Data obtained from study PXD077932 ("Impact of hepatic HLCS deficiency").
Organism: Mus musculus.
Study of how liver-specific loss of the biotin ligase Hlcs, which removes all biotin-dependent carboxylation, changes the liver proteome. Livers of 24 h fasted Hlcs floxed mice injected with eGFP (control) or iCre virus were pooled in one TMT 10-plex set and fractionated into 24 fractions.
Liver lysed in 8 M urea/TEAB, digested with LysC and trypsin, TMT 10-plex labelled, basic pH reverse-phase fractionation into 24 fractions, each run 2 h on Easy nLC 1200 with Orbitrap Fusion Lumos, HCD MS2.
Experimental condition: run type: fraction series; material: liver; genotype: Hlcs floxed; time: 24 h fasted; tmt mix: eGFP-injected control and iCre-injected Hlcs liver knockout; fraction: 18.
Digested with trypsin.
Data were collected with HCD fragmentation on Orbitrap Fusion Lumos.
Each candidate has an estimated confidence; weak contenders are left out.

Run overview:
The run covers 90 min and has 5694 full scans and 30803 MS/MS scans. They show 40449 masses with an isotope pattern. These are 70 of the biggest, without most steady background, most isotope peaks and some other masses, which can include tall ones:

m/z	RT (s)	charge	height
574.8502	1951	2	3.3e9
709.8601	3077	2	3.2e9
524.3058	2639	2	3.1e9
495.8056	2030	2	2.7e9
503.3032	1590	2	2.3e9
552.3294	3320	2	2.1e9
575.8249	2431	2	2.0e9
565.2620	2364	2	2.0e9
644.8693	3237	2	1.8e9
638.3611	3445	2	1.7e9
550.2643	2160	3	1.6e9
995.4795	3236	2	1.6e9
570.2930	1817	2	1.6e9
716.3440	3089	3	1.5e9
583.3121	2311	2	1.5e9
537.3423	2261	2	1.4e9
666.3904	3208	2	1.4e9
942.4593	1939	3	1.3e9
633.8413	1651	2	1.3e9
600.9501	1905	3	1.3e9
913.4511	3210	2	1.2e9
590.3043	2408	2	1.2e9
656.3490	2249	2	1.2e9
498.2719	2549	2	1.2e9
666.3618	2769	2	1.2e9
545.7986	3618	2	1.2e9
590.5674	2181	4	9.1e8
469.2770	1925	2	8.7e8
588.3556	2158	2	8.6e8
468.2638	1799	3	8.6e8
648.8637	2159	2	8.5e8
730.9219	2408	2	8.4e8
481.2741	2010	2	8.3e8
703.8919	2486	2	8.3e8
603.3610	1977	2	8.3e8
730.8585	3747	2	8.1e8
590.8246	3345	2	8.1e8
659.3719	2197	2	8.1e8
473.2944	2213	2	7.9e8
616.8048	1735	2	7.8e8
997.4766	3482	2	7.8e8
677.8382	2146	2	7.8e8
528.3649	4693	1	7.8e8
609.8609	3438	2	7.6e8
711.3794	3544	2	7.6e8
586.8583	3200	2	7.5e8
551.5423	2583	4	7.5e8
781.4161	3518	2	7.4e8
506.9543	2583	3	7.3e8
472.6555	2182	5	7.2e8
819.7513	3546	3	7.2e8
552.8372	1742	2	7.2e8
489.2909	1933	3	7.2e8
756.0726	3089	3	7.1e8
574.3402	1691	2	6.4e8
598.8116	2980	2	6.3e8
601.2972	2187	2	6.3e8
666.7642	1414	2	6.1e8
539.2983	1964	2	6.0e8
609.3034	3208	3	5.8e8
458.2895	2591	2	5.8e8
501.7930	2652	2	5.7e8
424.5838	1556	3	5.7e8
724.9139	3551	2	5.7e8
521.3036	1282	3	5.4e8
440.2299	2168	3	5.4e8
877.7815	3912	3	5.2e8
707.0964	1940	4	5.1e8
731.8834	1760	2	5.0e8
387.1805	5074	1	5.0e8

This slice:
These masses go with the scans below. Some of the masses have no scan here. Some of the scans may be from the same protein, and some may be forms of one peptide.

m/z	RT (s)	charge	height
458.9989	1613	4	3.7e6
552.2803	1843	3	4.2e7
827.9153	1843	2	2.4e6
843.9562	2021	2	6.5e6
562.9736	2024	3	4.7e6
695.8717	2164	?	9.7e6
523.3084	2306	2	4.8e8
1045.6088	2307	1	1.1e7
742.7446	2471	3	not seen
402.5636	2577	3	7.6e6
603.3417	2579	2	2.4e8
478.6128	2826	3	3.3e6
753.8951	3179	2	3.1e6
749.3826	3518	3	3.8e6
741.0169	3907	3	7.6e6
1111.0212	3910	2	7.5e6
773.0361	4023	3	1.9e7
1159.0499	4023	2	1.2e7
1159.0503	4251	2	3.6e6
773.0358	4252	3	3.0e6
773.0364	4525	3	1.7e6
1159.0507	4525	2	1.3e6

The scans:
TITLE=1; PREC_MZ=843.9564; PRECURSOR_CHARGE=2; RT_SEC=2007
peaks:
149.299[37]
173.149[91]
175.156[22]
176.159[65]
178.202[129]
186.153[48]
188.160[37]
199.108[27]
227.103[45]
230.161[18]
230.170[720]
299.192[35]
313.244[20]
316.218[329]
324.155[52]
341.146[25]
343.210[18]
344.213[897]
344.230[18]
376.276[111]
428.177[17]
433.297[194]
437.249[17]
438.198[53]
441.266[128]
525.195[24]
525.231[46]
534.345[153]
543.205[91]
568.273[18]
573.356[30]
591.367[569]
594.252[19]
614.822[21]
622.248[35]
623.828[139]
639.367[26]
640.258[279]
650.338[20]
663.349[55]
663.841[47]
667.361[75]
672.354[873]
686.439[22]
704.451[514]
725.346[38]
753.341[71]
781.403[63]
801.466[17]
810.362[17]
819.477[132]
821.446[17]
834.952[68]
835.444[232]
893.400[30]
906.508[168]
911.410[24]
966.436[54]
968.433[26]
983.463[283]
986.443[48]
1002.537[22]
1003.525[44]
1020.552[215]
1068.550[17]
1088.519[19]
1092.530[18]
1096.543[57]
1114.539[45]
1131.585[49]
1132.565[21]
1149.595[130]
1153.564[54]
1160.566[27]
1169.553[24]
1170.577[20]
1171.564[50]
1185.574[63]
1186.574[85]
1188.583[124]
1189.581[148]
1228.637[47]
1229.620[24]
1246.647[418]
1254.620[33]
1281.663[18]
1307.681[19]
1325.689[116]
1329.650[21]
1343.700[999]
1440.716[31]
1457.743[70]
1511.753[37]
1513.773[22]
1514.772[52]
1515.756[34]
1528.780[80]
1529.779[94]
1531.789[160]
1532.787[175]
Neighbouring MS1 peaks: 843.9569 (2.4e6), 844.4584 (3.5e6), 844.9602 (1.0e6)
Labelled peaks: y1 +K(tmt) 376.276; y2 +G 433.297; y3 +T 534.345; y4 +G 591.367; y5 +I 704.451; y6 +D 819.477; y7 +S 906.508; y8 +N 1020.552; y9 +E 1149.595; y10 +P 1246.647; y10++ 623.828; y11 +P 1343.700; y11++ 672.354; b1 +(tmt)-N 344.213; b2 +P 441.266; b4 +PE 667.361; b5 +N 781.403; b7 +SD 983.463; b8 +I 1096.543; b9 +G 1153.564; b10 +T 1254.620; y4-H2O 573.356; y5-H2O 686.439; y6-H2O 801.466; y8-H2O 1002.537; y8-NH3 1003.525; y9-H2O 1131.585; y9-NH3 1132.565; y10-H2O 1228.637; y10-NH3 1229.620; y10-H2O++ 614.822; y11-H2O 1325.689; y11-H2O++ 663.349; y11-NH3++ 663.841; b4-NH3 650.338; b7-NH3 966.436; a1 316.218; a4 639.367; a8 1068.550; parent-H2O++ 834.952; parent-NH3++ 835.444; int PE-CO 199.108; int PE 227.103; int PPE 324.155; int PEN 341.146; int PENS 428.177; int PPEN 438.198; int PPENS 525.231; int PENSD 543.205; int PPENSD 640.258; cleaved tag 230.170
Top candidate: (tmt)-NPPENSDIGTGK(tmt) - confident, 99%
Protein: Eukaryotic translation initiation factor 5 (Eif5, P59325)

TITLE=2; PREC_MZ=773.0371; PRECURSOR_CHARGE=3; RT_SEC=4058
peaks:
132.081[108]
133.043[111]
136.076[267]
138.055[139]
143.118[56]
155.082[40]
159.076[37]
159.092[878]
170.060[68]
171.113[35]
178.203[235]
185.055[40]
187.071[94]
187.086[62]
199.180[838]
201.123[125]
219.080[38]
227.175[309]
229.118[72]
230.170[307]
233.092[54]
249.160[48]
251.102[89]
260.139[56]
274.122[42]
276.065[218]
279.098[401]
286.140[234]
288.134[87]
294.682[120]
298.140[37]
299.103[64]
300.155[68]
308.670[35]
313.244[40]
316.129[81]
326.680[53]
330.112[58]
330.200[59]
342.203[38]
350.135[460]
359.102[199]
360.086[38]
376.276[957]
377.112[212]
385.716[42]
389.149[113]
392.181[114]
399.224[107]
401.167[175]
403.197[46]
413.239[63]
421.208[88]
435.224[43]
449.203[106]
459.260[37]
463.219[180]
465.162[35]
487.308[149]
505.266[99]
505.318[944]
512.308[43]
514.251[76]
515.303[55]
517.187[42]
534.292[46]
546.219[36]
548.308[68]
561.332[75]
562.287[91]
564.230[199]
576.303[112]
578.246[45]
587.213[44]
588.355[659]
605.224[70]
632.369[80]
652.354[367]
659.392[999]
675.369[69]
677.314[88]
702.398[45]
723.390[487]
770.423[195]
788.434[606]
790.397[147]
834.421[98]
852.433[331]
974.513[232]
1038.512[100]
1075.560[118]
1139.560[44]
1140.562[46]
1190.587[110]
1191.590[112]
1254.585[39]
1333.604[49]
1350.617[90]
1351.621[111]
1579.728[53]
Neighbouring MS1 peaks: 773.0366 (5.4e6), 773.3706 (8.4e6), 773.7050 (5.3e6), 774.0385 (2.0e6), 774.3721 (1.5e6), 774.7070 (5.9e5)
Labelled peaks: y1 +K(tmt) 376.276; y2 +E 505.318; y3 +M(ox) 652.354; y3++ 326.680; y4 +A 723.390; y5 +E 852.433; y6 +W 1038.512; y7 +T 1139.560; y8 +D 1254.585; b2 +LI 227.175; b4 +YD 505.266; b5 +A 576.303; b6 +V 675.369; b7 +D 790.397; y2-H2O 487.308; y3-CH4SO 588.355; y3-CH4SO++ 294.682; y4-CH4SO 659.392; y5-CH4SO 788.434; y5-H2O 834.421; y6-CH4SO 974.513; y7-CH4SO 1075.560; y8-CH4SO 1190.587; y9-CH4SO 1350.617; a2 199.180; a5 548.308; int DAV 286.140; int YDA 350.135; int C(cam)DT-H2O 359.102; int C(cam)DT 377.112; int DIC(cam) 389.149; int IYD 392.181; int AVDI 399.224; int DAVD 401.167; int YDAV 449.203; int IYDA 463.219; imm C(cam) 133.043; imm Y 136.076; imm W 159.092; cleaved tag 230.170; y7 isotope 1140.562; y8-CH4SO isotope 1191.590; y9-CH4SO isotope 1351.621
Top candidate: LIYDAVDIC(cam)DTWEAM(ox)EK(tmt) - confident, 99%
Protein: Estradiol 17 beta-dehydrogenase 5 (Akr1c6, P70694)

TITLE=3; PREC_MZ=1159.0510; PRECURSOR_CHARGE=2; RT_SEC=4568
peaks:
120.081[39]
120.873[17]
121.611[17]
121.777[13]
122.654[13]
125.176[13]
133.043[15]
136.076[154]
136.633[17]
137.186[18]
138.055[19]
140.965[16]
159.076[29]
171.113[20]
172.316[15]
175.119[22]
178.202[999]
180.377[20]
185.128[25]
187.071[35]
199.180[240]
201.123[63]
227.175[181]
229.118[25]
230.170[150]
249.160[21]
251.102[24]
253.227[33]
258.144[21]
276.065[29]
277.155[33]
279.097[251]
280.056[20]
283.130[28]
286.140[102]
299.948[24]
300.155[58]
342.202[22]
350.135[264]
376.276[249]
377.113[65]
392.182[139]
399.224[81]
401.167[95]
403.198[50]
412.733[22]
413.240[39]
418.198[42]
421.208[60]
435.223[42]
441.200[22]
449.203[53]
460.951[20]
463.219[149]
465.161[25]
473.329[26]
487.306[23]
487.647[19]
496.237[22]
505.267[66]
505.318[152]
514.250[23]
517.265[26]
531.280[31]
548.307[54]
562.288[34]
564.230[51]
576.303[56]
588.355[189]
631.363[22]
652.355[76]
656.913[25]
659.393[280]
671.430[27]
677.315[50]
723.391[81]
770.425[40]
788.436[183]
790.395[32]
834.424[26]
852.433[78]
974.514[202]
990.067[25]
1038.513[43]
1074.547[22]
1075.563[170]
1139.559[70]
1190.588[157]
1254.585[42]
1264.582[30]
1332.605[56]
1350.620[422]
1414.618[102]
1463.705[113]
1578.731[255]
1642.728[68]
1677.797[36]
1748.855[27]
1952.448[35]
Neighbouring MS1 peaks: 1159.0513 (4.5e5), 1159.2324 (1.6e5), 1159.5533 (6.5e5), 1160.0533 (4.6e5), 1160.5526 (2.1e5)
Same neutral mass as scan 2, in a different charge state, but 9 min later. The peaks in common include scan 2's y1, y2, y3, y4, y5, y6, y7 and y8.
Labelled peaks: y1 +K(tmt) 376.276; y2 +E 505.318; y3 +M(ox) 652.355; y4 +A 723.391; y5 +E 852.433; y6 +W 1038.513; y7 +T 1139.559; y8 +D 1254.585; y9 +C(cam) 1414.618; y11 +DI 1642.728; b2 +LI 227.175; b4 +YD 505.267; b5 +A 576.303; b7 +VD 790.395; y2-H2O 487.306; y3-CH4SO 588.355; y4-CH4SO 659.393; y5-CH4SO 788.436; y5-H2O 834.424; y6-CH4SO 974.514; y7-CH4SO 1075.563; y8-CH4SO 1190.588; y9-CH4SO 1350.620; y10-CH4SO 1463.705; y11-CH4SO 1578.731; y12-CH4SO 1677.797; a2 199.180; a5 548.307; int DAV 286.140; int YDA 350.135; int C(cam)DT 377.113; int IYD 392.182; int AVDI 399.224; int DAVD 401.167; int YDAV 449.203; int IYDA 463.219; imm C(cam) 133.043; imm Y 136.076; cleaved tag 230.170
Top candidate: LIYDAVDIC(cam)DTWEAM(ox)EK(tmt) - confident, 99%
Protein: Estradiol 17 beta-dehydrogenase 5 (Akr1c6, P70694)

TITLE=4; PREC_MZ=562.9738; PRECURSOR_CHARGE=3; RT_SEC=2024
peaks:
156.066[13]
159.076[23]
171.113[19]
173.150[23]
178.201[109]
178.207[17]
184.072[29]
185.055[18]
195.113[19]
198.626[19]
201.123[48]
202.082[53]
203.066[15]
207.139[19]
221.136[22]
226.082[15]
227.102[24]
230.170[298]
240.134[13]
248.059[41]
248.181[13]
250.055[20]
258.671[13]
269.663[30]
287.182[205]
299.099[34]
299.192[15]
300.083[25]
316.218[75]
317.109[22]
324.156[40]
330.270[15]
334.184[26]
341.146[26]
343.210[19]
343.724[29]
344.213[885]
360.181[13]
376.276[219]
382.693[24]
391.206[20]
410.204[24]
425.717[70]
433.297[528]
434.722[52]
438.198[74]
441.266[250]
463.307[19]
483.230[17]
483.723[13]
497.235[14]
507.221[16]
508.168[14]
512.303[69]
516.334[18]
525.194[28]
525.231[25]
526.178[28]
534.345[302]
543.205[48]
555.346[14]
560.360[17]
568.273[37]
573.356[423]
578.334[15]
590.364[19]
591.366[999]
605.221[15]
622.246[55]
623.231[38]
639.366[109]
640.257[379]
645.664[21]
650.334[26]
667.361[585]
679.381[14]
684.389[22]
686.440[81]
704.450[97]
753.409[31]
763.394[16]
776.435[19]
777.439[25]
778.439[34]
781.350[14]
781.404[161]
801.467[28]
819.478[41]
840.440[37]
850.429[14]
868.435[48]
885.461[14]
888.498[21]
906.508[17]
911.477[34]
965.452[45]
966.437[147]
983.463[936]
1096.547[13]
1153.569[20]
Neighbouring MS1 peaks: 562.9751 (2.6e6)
Same neutral mass as scan 1, at another charge and at about the same time. The peaks in common include scan 1's b9, y1, y2, y3, y4, y5, y6 and y7.
Labelled peaks: y1 +K(tmt) 376.276; y2 +G 433.297; y3 +T 534.345; y4 +G 591.366; y5 +I 704.450; y6 +D 819.478; y7 +S 906.508; b1 +(tmt)-N 344.213; b2 +P 441.266; b4 +PE 667.361; b5 +N 781.404; b6 +S 868.435; b7 +D 983.463; b8 +I 1096.547; b9 +G 1153.569; y3-H2O 516.334; y3-H2O++ 258.671; y4-H2O 573.356; y4-H2O++ 287.182; y5-H2O 686.440; y5-H2O++ 343.724; y6-H2O 801.467; y7-H2O 888.498; b4-NH3 650.334; b5-H2O 763.394; b6-H2O 850.429; b7-H2O 965.452; b7-NH3 966.437; a1 316.218; a4 639.366; a5 753.409; a6 840.440; int GT 159.076; int IG 171.113; int NS-H2O 184.072; int SD-H2O 185.055; int PP 195.113; int NS 202.082; int SD 203.066; int PE 227.102; int NSD-H2O 299.099; int NSD 317.109; int PPE 324.156; int PEN 341.146; int PPEN 438.198; int PPENS 525.231; int PENSD 543.205; int PPENSD 640.257; cleaved tag 230.170
Top candidate: (tmt)-NPPENSDIGTGK(tmt) - confident, 99%
Protein: Eukaryotic translation initiation factor 5 (Eif5, P59325)

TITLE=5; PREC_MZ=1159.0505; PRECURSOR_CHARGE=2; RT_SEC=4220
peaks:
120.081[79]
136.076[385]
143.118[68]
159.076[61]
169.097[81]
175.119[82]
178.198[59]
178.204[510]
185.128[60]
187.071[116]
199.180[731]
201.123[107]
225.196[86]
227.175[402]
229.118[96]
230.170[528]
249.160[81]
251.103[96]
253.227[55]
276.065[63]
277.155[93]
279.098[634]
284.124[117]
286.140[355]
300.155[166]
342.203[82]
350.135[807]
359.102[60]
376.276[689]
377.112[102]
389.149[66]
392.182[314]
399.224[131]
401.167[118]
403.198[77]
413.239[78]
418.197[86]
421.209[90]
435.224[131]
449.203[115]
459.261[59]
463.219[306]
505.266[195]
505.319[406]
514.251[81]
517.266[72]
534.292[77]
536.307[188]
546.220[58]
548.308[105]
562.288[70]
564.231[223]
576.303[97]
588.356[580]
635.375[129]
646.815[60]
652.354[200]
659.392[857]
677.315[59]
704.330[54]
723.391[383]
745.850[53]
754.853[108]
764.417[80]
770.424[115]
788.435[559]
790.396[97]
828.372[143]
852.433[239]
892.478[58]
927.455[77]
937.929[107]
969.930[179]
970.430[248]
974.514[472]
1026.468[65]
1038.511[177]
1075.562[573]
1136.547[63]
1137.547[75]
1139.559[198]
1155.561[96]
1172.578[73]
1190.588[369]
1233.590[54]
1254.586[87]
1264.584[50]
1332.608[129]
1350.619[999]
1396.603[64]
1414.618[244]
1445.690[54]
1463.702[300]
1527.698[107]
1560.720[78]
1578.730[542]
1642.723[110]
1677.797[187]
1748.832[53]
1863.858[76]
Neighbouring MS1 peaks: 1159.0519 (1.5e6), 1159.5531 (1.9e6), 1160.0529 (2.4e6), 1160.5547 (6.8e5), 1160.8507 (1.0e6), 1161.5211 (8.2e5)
The same precursor as scan 3, but 6 min earlier. Recurring here: that scan's y3, y4, y5, y6, y7, y8, y9 and y11.
Labelled peaks: y1 +K(tmt) 376.276; y2 +E 505.319; y3 +M(ox) 652.354; y4 +A 723.391; y5 +E 852.433; y6 +W 1038.511; y7 +T 1139.559; y8 +D 1254.586; y9 +C(cam) 1414.618; y10 +I 1527.698; y11 +D 1642.723; b2 +LI 227.175; b4 +YD 505.266; b5 +A 576.303; b7 +VD 790.396; y3-CH4SO 588.356; y4-CH4SO 659.392; y5-CH4SO 788.435; y6-CH4SO 974.514; y7-CH4SO 1075.562; y8-CH4SO 1190.588; y9-CH4SO 1350.619; y9-H2O 1396.603; y10-CH4SO 1463.702; y11-CH4SO 1578.730; y12-CH4SO 1677.797; y13-CH4SO 1748.832; y14-CH4SO 1863.858; a2 199.180; a5 548.308; int DAV 286.140; int YDA 350.135; int C(cam)DT-H2O 359.102; int C(cam)DT 377.112; int DIC(cam) 389.149; int IYD 392.182; int AVDI 399.224; int DAVD 401.167; int YDAV 449.203; int IYDA 463.219; imm Y 136.076; cleaved tag 230.170
Top candidate: LIYDAVDIC(cam)DTWEAM(ox)EK(tmt) - confident, 99%
Protein: Estradiol 17 beta-dehydrogenase 5 (Akr1c6, P70694)

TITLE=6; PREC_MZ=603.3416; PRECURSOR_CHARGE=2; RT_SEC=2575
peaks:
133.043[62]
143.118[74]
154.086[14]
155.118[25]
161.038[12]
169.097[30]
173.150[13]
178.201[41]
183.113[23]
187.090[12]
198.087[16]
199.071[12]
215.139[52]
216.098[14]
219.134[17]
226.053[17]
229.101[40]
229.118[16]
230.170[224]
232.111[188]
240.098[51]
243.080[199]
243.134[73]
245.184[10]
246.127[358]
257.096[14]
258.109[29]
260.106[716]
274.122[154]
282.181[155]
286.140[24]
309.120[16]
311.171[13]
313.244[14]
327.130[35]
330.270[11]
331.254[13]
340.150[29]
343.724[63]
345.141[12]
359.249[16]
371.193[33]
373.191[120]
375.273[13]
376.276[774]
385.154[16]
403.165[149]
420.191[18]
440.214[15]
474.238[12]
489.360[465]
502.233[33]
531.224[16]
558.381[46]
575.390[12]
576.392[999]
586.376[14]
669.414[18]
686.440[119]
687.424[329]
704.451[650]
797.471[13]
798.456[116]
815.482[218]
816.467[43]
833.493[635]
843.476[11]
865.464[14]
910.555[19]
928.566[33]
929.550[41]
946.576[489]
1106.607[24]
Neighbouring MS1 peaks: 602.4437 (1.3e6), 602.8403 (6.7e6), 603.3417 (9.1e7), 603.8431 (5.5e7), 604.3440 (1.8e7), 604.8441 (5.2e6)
Labelled peaks: y1 +K(tmt) 376.276; y2 +L 489.360; y3 +S 576.392; y4 +Q 704.451; y5 +E 833.493; y6 +L 946.576; y7 +C(cam) 1106.607; b2 +VC(cam) 260.106; b3 +L 373.191; b4 +E 502.233; y1-NH3 359.249; y3-H2O 558.381; y4-H2O 686.440; y4-NH3 687.424; y4-H2O++ 343.724; y5-H2O 815.482; y5-NH3 816.467; y6-H2O 928.566; y6-NH3 929.550; a2 232.111; a4 474.238; int QS-H2O 198.087; int LE-CO 215.139; int QS 216.098; int EQ-H2O 240.098; int LE 243.134; int C(cam)L-CO 246.127; int EQ 258.109; int C(cam)L 274.122; int EQS-H2O 327.130; int EQS 345.141; int LEQ 371.193; int C(cam)LE-H2O 385.154; int C(cam)LE 403.165; int C(cam)LEQ 531.224; imm C(cam) 133.043; cleaved tag 230.170
Top candidate: VC(cam)LEQSLK(tmt) - confident, 99%
Protein: Estradiol 17 beta-dehydrogenase 5 (Akr1c6, P70694)

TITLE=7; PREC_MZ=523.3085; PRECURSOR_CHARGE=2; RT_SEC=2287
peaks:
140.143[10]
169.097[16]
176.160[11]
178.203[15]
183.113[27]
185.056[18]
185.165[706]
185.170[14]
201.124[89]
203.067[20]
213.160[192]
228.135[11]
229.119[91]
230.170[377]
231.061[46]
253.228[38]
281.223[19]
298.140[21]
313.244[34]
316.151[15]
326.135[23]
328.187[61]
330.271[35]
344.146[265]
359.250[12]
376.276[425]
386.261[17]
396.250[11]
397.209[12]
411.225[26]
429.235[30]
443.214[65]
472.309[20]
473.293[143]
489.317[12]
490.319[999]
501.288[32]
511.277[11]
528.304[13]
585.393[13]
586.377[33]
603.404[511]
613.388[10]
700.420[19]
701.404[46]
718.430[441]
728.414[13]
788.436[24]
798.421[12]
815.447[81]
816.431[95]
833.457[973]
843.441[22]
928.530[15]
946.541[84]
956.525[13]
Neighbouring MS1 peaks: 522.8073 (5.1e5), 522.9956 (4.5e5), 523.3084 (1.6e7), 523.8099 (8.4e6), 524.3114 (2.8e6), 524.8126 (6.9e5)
Labelled peaks: y1 +K(tmt) 376.276; y2 +N 490.319; y3 +L 603.404; y4 +D 718.430; y5 +D 833.457; y6 +L 946.541; b2 +VL 213.160; b3 +D 328.187; b4 +D 443.214; y1-NH3 359.250; y2-H2O 472.309; y2-NH3 473.293; y3-H2O 585.393; y3-NH3 586.377; y4-H2O 700.420; y4-NH3 701.404; y5-H2O 815.447; y5-NH3 816.431; y6-H2O 928.530; a2 185.165; int LD-CO 201.124; int DD-CO 203.067; int LN 228.135; int LD 229.119; int DD 231.061; int LDD 344.146; cleaved tag 230.170
Top candidate: VLDDLNK(tmt) - confident, 99%
Protein: Estradiol 17 beta-dehydrogenase 5 (Akr1c6, P70694)

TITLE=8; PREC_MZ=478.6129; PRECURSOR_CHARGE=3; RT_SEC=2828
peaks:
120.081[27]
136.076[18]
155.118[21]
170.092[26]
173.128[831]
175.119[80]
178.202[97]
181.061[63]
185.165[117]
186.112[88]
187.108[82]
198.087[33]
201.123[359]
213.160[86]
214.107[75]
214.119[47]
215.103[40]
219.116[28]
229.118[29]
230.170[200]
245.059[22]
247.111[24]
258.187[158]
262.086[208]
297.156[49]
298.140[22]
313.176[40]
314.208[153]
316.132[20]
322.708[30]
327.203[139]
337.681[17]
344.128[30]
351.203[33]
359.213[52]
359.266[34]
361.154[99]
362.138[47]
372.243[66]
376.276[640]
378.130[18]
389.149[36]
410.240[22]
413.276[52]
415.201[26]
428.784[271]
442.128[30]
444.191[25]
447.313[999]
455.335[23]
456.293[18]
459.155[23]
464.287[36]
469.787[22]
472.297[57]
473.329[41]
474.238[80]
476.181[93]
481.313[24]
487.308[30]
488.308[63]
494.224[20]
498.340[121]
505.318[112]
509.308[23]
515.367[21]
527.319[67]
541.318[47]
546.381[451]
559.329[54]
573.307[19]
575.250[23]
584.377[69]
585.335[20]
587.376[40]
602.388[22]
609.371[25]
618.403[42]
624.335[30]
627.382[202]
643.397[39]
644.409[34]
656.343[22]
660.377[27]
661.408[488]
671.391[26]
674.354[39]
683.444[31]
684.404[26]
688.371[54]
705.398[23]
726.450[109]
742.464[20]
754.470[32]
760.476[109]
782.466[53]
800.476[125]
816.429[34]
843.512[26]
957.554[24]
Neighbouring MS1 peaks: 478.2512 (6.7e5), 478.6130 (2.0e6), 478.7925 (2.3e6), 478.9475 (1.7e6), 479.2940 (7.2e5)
Labelled peaks: y1 +K(tmt) 376.276; y2 +A 447.313; y3 +V 546.381; y4 +D 661.408; y5 +V 760.476; b2 +TV 201.123; b3 +I 314.208; b4 +V 413.276; b5 +N 527.319; b6 +M(ox) 674.354; y4-H2O 643.397; y5-H2O 742.464; y6-CH4SO 843.512; y7-CH4SO 957.554; b5-H2O 509.308; b6-H2O 656.343; a2 173.128; int VI-CO 185.165; int VD-CO 187.108; int VI 213.160; int VN 214.119; int VD 215.103; int M(ox)V-CO 219.116; int M(ox)V 247.111; int NM(ox) 262.086; int IVN 327.203; int VNM(ox) 361.154; int M(ox)VD 362.138; int IVNM(ox) 474.238; int NM(ox)VD 476.181; cleaved tag 230.170
Top candidate: TVIVNM(ox)VDVAK(tmt) - confident, 99%
Protein: Eukaryotic translation initiation factor 5 (Eif5, P59325)

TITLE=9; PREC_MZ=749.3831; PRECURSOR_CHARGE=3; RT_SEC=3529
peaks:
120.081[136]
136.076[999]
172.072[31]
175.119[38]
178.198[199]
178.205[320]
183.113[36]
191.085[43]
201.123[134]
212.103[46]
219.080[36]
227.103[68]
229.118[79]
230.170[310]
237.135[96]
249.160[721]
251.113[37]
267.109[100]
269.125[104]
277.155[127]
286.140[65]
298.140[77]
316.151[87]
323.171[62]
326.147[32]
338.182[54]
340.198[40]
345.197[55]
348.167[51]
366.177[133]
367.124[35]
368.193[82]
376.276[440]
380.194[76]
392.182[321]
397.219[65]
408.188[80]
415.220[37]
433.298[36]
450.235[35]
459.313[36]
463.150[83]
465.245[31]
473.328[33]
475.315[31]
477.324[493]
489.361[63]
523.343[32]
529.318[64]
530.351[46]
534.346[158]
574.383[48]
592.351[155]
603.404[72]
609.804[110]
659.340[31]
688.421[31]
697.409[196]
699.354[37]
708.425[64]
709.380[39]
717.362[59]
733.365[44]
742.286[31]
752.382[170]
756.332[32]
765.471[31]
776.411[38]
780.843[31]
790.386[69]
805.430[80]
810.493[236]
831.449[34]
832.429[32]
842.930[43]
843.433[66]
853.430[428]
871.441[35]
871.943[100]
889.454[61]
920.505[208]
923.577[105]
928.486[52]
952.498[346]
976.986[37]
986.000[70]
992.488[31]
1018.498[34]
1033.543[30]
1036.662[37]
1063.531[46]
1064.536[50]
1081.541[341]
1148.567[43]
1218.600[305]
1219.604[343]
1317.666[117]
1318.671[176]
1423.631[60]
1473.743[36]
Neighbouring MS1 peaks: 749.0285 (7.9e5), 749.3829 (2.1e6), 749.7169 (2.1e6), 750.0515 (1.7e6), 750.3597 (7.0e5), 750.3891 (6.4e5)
Labelled peaks: y1 +K(tmt) 376.276; y2 +T 477.324; y3 +D 592.351; y4 +C(cam) 752.382; y5 +T 853.430; y6 +V 952.498; y7 +E 1081.541; y8 +H 1218.600; y8++ 609.804; y9 +V 1317.666; y13++ 842.930; y14++ +G 871.441; b2 +YI 277.155; b3 +D 392.182; b6 +LGP 659.340; y2-H2O 459.313; y7-H2O 1063.531; y16-NH3++ 976.986; b11-NH3 1148.567; a2 249.160; int NG 172.072; int VT-H2O 183.113; int VT 201.123; int PN 212.103; int ID 229.118; int VH 237.135; int HE 267.109; int GPN 269.125; int DLG 286.140; int GPNG 326.147; int VHE-H2O 348.167; int VHE 366.177; int PNGV 368.193; int VVHE 465.245; imm Y 136.076; cleaved tag 230.170; y13++ isotope 843.433; y7-H2O isotope 1064.536; y8 isotope 1219.604; y9 isotope 1318.671
Top candidate: YIDLGPNGVVHEVTC(cam)DTK(tmt) - confident, 99%
Protein: Cytochrome P450 2C40 (Cyp2c40, P56657)

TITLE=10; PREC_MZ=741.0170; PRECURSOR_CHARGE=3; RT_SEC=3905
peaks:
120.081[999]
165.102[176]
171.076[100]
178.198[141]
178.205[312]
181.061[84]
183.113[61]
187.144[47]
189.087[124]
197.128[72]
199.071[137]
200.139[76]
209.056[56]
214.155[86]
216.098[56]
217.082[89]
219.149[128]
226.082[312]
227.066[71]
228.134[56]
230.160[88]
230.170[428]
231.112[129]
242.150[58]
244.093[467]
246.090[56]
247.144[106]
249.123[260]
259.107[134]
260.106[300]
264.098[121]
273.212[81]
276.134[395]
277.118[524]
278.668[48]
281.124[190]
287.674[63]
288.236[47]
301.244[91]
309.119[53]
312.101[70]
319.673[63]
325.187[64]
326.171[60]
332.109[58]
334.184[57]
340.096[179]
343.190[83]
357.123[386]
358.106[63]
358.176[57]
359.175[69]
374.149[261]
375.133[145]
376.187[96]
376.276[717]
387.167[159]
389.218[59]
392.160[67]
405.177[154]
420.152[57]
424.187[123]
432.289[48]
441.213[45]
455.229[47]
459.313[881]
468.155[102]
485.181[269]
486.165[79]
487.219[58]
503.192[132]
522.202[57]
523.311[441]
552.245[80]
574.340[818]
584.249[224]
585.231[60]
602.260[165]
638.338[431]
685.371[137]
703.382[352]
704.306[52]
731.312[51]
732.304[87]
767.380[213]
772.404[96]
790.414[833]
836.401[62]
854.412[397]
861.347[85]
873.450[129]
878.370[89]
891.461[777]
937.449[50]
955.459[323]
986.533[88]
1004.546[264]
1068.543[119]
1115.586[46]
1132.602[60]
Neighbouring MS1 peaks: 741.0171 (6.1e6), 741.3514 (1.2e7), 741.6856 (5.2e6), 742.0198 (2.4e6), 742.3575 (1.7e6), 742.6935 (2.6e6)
Labelled peaks: y1 +K(tmt) 376.276; y2 +M(ox) 523.311; y3 +D 638.338; y3++ 319.673; y4 +E 767.380; y5 +S 854.412; y6 +T 955.459; y7 +L 1068.543; b2 +EN 244.093; b3 +M 375.133; b4 +Q 503.192; b5 +V 602.260; b7 +FE 878.370; y2-CH4SO 459.313; y3-CH4SO 574.340; y3-CH4SO++ 287.674; y4-CH4SO 703.382; y5-CH4SO 790.414; y5-H2O 836.401; y6-CH4SO 891.461; y6-H2O 937.449; y7-CH4SO 1004.546; y8-CH4SO 1132.602; b2-H2O 226.082; b2-NH3 227.066; b3-H2O 357.123; b3-NH3 358.106; b4-H2O 485.181; b4-NH3 486.165; b5-H2O 584.249; b5-NH3 585.231; b6-H2O 731.312; b6-NH3 732.304; b7-NH3 861.347; a2 216.098; int SED 332.109; int VFE-H2O 358.176; int MQV 359.175; int NMQ 374.149; int VFE 376.187; int EFQ-H2O 387.167; int FQL 389.218; int EFQ 405.177; int FEF 424.187; int FEFQ 552.245; imm F 120.081; cleaved tag 230.170
Top candidate: ENMQVFEFQLTSEDM(ox)K(tmt) - confident, 99%
Protein: Estradiol 17 beta-dehydrogenase 5 (Akr1c6, P70694)

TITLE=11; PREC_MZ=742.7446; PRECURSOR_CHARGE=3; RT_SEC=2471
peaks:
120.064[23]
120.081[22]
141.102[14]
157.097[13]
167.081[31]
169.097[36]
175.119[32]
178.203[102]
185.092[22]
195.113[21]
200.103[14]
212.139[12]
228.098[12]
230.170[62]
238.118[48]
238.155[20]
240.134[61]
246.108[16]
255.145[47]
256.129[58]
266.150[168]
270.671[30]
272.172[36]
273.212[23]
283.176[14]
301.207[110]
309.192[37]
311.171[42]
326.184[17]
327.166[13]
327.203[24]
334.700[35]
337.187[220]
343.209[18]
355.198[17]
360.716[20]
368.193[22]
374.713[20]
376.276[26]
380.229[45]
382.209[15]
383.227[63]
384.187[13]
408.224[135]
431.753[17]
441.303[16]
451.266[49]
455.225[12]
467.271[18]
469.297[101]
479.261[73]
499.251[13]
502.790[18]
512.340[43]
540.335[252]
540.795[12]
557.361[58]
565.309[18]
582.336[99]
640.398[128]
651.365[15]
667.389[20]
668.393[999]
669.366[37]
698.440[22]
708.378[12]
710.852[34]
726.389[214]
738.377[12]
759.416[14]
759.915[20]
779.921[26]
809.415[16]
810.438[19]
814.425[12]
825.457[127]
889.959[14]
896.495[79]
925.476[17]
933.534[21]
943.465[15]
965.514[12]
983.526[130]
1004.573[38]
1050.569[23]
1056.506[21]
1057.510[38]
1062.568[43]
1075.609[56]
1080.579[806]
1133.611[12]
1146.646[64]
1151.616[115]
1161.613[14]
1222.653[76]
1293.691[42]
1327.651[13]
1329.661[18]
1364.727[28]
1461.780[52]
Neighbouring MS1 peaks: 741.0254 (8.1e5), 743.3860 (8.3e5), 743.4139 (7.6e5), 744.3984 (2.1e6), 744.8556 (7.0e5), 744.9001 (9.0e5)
Labelled peaks: y1 +R 175.119; y2 +P 272.172; y3 +A 343.209; y6 +PAA 582.336; y7 +S 669.366; y8 +G 726.389; y9 +V 825.457; y10 +A 896.495; y11 +S 983.526; y12 +P 1080.579; y12++ 540.795; y13 +A 1151.616; y14 +A 1222.653; y15 +A 1293.691; y16 +A 1364.727; y17 +P 1461.780; y18++ +P 779.921; b1 +(tmt)-A 301.207; b3 +PA 469.297; b4 +A 540.335; b5 +Q 668.393; b8 +PPA 933.534; b9 +A 1004.573; b10 +A 1075.609; b11 +A 1146.646; y2-NH3 255.145; y3-NH3 326.184; y6-NH3 565.309; y8-H2O 708.378; y11-H2O 965.514; y12-H2O 1062.568; y13-H2O 1133.611; b5-NH3 651.365; a1 273.212; a3 441.303; a4 512.340; a5 640.398; int PA-CO 141.102; int VG 157.097; int PS-H2O 167.081; int PA 169.097; int PS 185.092; int PP 195.113; int AQ 200.103; int APS-H2O 238.118; int PAA 240.134; int APS 256.129; int PPA 266.150; int PAAA 311.171; int AAPS 327.166; int PPAA 337.187; int PSAV 355.198; int PAAQ 368.193; int PAAAA 382.209; int PPAAA 408.224; int PPAAAA 479.261; int PSAVGS 499.251; cleaved tag 230.170
Top candidate: (tmt)-APAAQPPAAAAPSAVGSPAAAPR - confident, 99%
Protein: Coiled-coil-helix-coiled-coil-helix domain-containing protein 2 (Chchd2, Q9D1L0)

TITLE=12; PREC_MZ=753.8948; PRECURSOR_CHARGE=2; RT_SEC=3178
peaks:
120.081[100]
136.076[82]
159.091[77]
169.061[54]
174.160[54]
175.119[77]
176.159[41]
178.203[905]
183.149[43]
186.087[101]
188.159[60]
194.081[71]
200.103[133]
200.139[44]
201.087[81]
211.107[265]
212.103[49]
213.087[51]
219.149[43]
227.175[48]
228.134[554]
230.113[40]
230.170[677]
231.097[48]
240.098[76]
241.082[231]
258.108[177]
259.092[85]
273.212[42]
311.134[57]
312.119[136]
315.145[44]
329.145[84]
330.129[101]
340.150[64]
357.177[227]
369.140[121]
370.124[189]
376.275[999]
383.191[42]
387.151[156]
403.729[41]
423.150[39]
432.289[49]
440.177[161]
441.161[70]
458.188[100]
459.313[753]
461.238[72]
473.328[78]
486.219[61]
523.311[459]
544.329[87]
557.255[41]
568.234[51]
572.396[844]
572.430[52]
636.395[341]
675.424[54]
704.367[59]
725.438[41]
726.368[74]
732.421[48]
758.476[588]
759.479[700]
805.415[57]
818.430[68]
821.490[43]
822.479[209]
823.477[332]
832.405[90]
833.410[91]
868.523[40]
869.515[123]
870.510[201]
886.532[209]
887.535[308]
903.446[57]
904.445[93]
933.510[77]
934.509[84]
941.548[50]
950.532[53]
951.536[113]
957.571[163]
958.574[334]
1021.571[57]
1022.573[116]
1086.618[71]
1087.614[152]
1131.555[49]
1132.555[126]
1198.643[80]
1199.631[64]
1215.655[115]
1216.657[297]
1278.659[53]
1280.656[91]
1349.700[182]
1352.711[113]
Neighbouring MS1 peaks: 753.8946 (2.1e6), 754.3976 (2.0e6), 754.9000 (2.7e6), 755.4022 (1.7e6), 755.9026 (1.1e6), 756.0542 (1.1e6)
Labelled peaks: y1 +K(tmt) 376.275; y2 +M(ox) 523.311; y3 +L 636.395; y4 +W 822.479; y5 +Q 950.532; y6 +A 1021.571; y9++ +QEE 704.367; b2 +VQ 228.134; b3 +E 357.177; b4 +E 486.219; b5 +A 557.255; y2-CH4SO 459.313; y3-CH4SO 572.396; y4-CH4SO 758.476; y5-CH4SO 886.532; y5-NH3 933.510; y6-CH4SO 957.571; y7-CH4SO 1086.618; y8-CH4SO 1215.655; b2-NH3 211.107; b3-NH3 340.150; a2 200.139; int EAQ-H2O 311.134; int EEA-H2O 312.119; int EAQ 329.145; int EEA 330.129; int QEE-H2O 369.140; int QEE 387.151; int QEEA 458.188; imm W 159.091; cleaved tag 230.170; y5-NH3 isotope 934.509
Top candidate: VQEEAQWLM(ox)K(tmt) - confident, 99%
Protein: Cytochrome P450 2C40 (Cyp2c40, P56657)

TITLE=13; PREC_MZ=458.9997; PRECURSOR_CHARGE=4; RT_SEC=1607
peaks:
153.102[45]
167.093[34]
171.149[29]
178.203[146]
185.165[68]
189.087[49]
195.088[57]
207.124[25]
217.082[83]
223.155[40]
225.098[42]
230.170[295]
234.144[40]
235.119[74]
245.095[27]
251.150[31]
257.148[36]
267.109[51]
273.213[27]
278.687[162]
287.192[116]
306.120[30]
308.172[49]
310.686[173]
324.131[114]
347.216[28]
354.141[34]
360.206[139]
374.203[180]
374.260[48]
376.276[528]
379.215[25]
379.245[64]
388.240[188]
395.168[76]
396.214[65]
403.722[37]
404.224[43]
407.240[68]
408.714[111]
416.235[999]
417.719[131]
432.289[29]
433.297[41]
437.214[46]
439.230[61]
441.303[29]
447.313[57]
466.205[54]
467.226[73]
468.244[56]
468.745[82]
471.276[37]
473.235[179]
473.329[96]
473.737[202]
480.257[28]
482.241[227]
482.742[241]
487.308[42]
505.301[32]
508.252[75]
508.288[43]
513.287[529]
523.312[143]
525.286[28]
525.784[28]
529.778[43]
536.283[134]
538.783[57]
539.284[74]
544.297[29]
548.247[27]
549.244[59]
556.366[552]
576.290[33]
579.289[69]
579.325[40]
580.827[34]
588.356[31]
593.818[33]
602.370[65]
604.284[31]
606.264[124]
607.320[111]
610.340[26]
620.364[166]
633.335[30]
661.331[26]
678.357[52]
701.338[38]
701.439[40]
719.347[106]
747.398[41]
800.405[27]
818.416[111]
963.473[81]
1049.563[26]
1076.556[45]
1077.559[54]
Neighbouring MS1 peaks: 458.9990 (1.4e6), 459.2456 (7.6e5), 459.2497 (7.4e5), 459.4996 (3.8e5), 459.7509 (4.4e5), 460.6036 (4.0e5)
Labelled peaks: y1 +K(tmt) 376.276; y2 +M(ox) 523.312; y3 +P 620.364; y3++ 310.686; y4++ +H 379.215; b1 +(tmt)-G 287.192; b2 +E 416.235; b3 +P 513.287; b4 +P 610.340; b5 +H 747.398; b5++ 374.203; b6++ +S 417.719; b7 +E 963.473; b7++ 482.241; b8 +L 1076.556; b8++ 538.783; y2-H2O 505.301; y3-CH4SO 556.366; y3-CH4SO++ 278.687; y4-CH4SO++ 347.216; b6-H2O++ 408.714; b7-H2O++ 473.235; b8-H2O++ 529.778; a2 388.240; int SE-CO 189.087; int PH-CO 207.124; int SE 217.082; int LH-CO 223.155; int HS 225.098; int PH 235.119; int PM(ox) 245.095; int LH 251.150; int HSE 354.141; int HSEL 467.226; int PPHSE 548.247; int PPHSEL 661.331; int PHSELH 701.338; cleaved tag 230.170; b7-H2O++ isotope 473.737; b7++ isotope 482.742; b8++ isotope 539.284; b8 isotope 1077.559
Top candidate: (tmt)-GEPPHSELHPM(ox)K(tmt) - confident, 99%
Protein: Serine/threonine-protein kinase 24 (Stk24, Q99KH8)

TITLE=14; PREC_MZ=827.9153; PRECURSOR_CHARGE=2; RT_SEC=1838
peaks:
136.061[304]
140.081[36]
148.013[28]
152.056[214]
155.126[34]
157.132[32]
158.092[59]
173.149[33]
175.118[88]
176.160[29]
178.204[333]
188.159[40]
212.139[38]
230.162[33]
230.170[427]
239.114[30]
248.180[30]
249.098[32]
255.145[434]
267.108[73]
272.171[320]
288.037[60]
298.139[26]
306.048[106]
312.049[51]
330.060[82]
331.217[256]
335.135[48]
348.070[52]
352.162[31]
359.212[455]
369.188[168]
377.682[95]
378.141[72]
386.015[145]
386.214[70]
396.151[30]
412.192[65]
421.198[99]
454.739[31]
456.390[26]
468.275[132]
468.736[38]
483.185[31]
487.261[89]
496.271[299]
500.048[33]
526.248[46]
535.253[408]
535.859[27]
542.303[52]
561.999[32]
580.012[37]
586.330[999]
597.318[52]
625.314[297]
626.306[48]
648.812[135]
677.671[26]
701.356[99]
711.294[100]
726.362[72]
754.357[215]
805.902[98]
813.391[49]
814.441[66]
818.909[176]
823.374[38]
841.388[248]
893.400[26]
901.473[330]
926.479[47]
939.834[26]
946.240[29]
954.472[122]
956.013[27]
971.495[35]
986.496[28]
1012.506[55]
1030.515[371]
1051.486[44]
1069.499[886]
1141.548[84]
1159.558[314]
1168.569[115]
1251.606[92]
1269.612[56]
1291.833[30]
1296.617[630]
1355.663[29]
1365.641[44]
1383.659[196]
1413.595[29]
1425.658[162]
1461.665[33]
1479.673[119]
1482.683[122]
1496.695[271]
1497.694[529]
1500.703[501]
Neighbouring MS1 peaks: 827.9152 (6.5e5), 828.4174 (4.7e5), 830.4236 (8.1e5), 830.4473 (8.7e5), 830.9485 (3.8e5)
Labelled peaks: y1 +R 175.118; y2 +P 272.171; y3 +N 386.214; y4 +T 487.261; y5 +V 586.330; y6 +D 701.356; y7 +L 814.441; y8 +S 901.473; y9 +E 1030.515; y10 +E 1159.558; y11 +H 1296.617; y11++ 648.812; b1 +(tmt)-E 359.212; b2 +H 496.271; b3 +E 625.314; b4 +E 754.357; b5 +S 841.388; b6 +L 954.472; b7 +D 1069.499; b7++ 535.253; b8 +V 1168.569; b9 +T 1269.612; b10 +N 1383.659; y1-NH3 158.092; y2-NH3 255.145; y3-NH3 369.188; y9-H2O 1012.506; y10-H2O 1141.548; b5-H2O 823.374; b6-H2O++ 468.736; b7-H2O 1051.486; b7-H2O++ 526.248; b9-H2O 1251.606; b9-H2O++ 626.306; b10-H2O 1365.641; a1 331.217; a2 468.275; a3 597.318; a4 726.362; a5 813.391; a6 926.479; a10 1355.663; parent-H2O++ 818.909; int HE-CO 239.114; int HE-H2O 249.098; int HE 267.108; int HEE-H2O 378.141; int HEE 396.151; int HEES 483.185; cleaved tag 230.170
Top candidate: (tmt)-EHEESLDVTNPR - confident, 99%
Protein: Cytochrome P450 2C40 (Cyp2c40, P56657)

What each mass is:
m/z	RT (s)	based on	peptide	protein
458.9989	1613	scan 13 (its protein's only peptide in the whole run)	(tmt)-GEPPHSELHPM(ox)K(tmt)	Stk24 (rests on one peptide)
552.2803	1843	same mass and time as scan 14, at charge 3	(tmt)-EHEESLDVTNPR	Cyp2c40
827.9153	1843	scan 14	(tmt)-EHEESLDVTNPR	Cyp2c40
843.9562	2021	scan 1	(tmt)-NPPENSDIGTGK(tmt)	Eif5
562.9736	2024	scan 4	(tmt)-NPPENSDIGTGK(tmt)	Eif5
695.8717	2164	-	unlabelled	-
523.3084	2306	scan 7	VLDDLNK(tmt)	Akr1c6
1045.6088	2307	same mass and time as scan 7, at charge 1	VLDDLNK(tmt)	Akr1c6
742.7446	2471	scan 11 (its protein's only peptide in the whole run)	(tmt)-APAAQPPAAAAPSAVGSPAAAPR	Chchd2 (rests on one peptide)
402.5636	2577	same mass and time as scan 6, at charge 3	VC(cam)LEQSLK(tmt)	Akr1c6
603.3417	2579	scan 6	VC(cam)LEQSLK(tmt)	Akr1c6
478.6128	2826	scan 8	TVIVNM(ox)VDVAK(tmt)	Eif5
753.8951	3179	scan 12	VQEEAQWLM(ox)K(tmt)	Cyp2c40
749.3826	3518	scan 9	YIDLGPNGVVHEVTC(cam)DTK(tmt)	Cyp2c40
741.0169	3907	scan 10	ENMQVFEFQLTSEDM(ox)K(tmt)	Akr1c6
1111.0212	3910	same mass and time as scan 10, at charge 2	ENMQVFEFQLTSEDM(ox)K(tmt)	Akr1c6
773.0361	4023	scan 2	LIYDAVDIC(cam)DTWEAM(ox)EK(tmt)	Akr1c6
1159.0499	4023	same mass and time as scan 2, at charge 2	LIYDAVDIC(cam)DTWEAM(ox)EK(tmt)	Akr1c6
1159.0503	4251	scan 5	LIYDAVDIC(cam)DTWEAM(ox)EK(tmt)	Akr1c6
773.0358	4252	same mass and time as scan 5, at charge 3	LIYDAVDIC(cam)DTWEAM(ox)EK(tmt)	Akr1c6
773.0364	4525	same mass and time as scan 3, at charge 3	LIYDAVDIC(cam)DTWEAM(ox)EK(tmt)	Akr1c6
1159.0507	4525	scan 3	LIYDAVDIC(cam)DTWEAM(ox)EK(tmt)	Akr1c6

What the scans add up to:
- Scans 1, 4 and 8: 2 peptides of Eukaryotic translation initiation factor 5 (Eif5, P59325). These scans cover residues 34-44 and 144-155 of its 429 residues.
- Scans 2, 3, 5, 6, 7 and 10: 4 peptides of Estradiol 17 beta-dehydrogenase 5 (Akr1c6, P70694). These scans cover residues 97-104, 137-153 and 279-301 of its 323 residues.
- Scans 9, 12 and 14: 3 peptides of Cytochrome P450 2C40 (Cyp2c40, P56657). These scans cover residues 145-154, 250-261 and 358-375 of its 491 residues.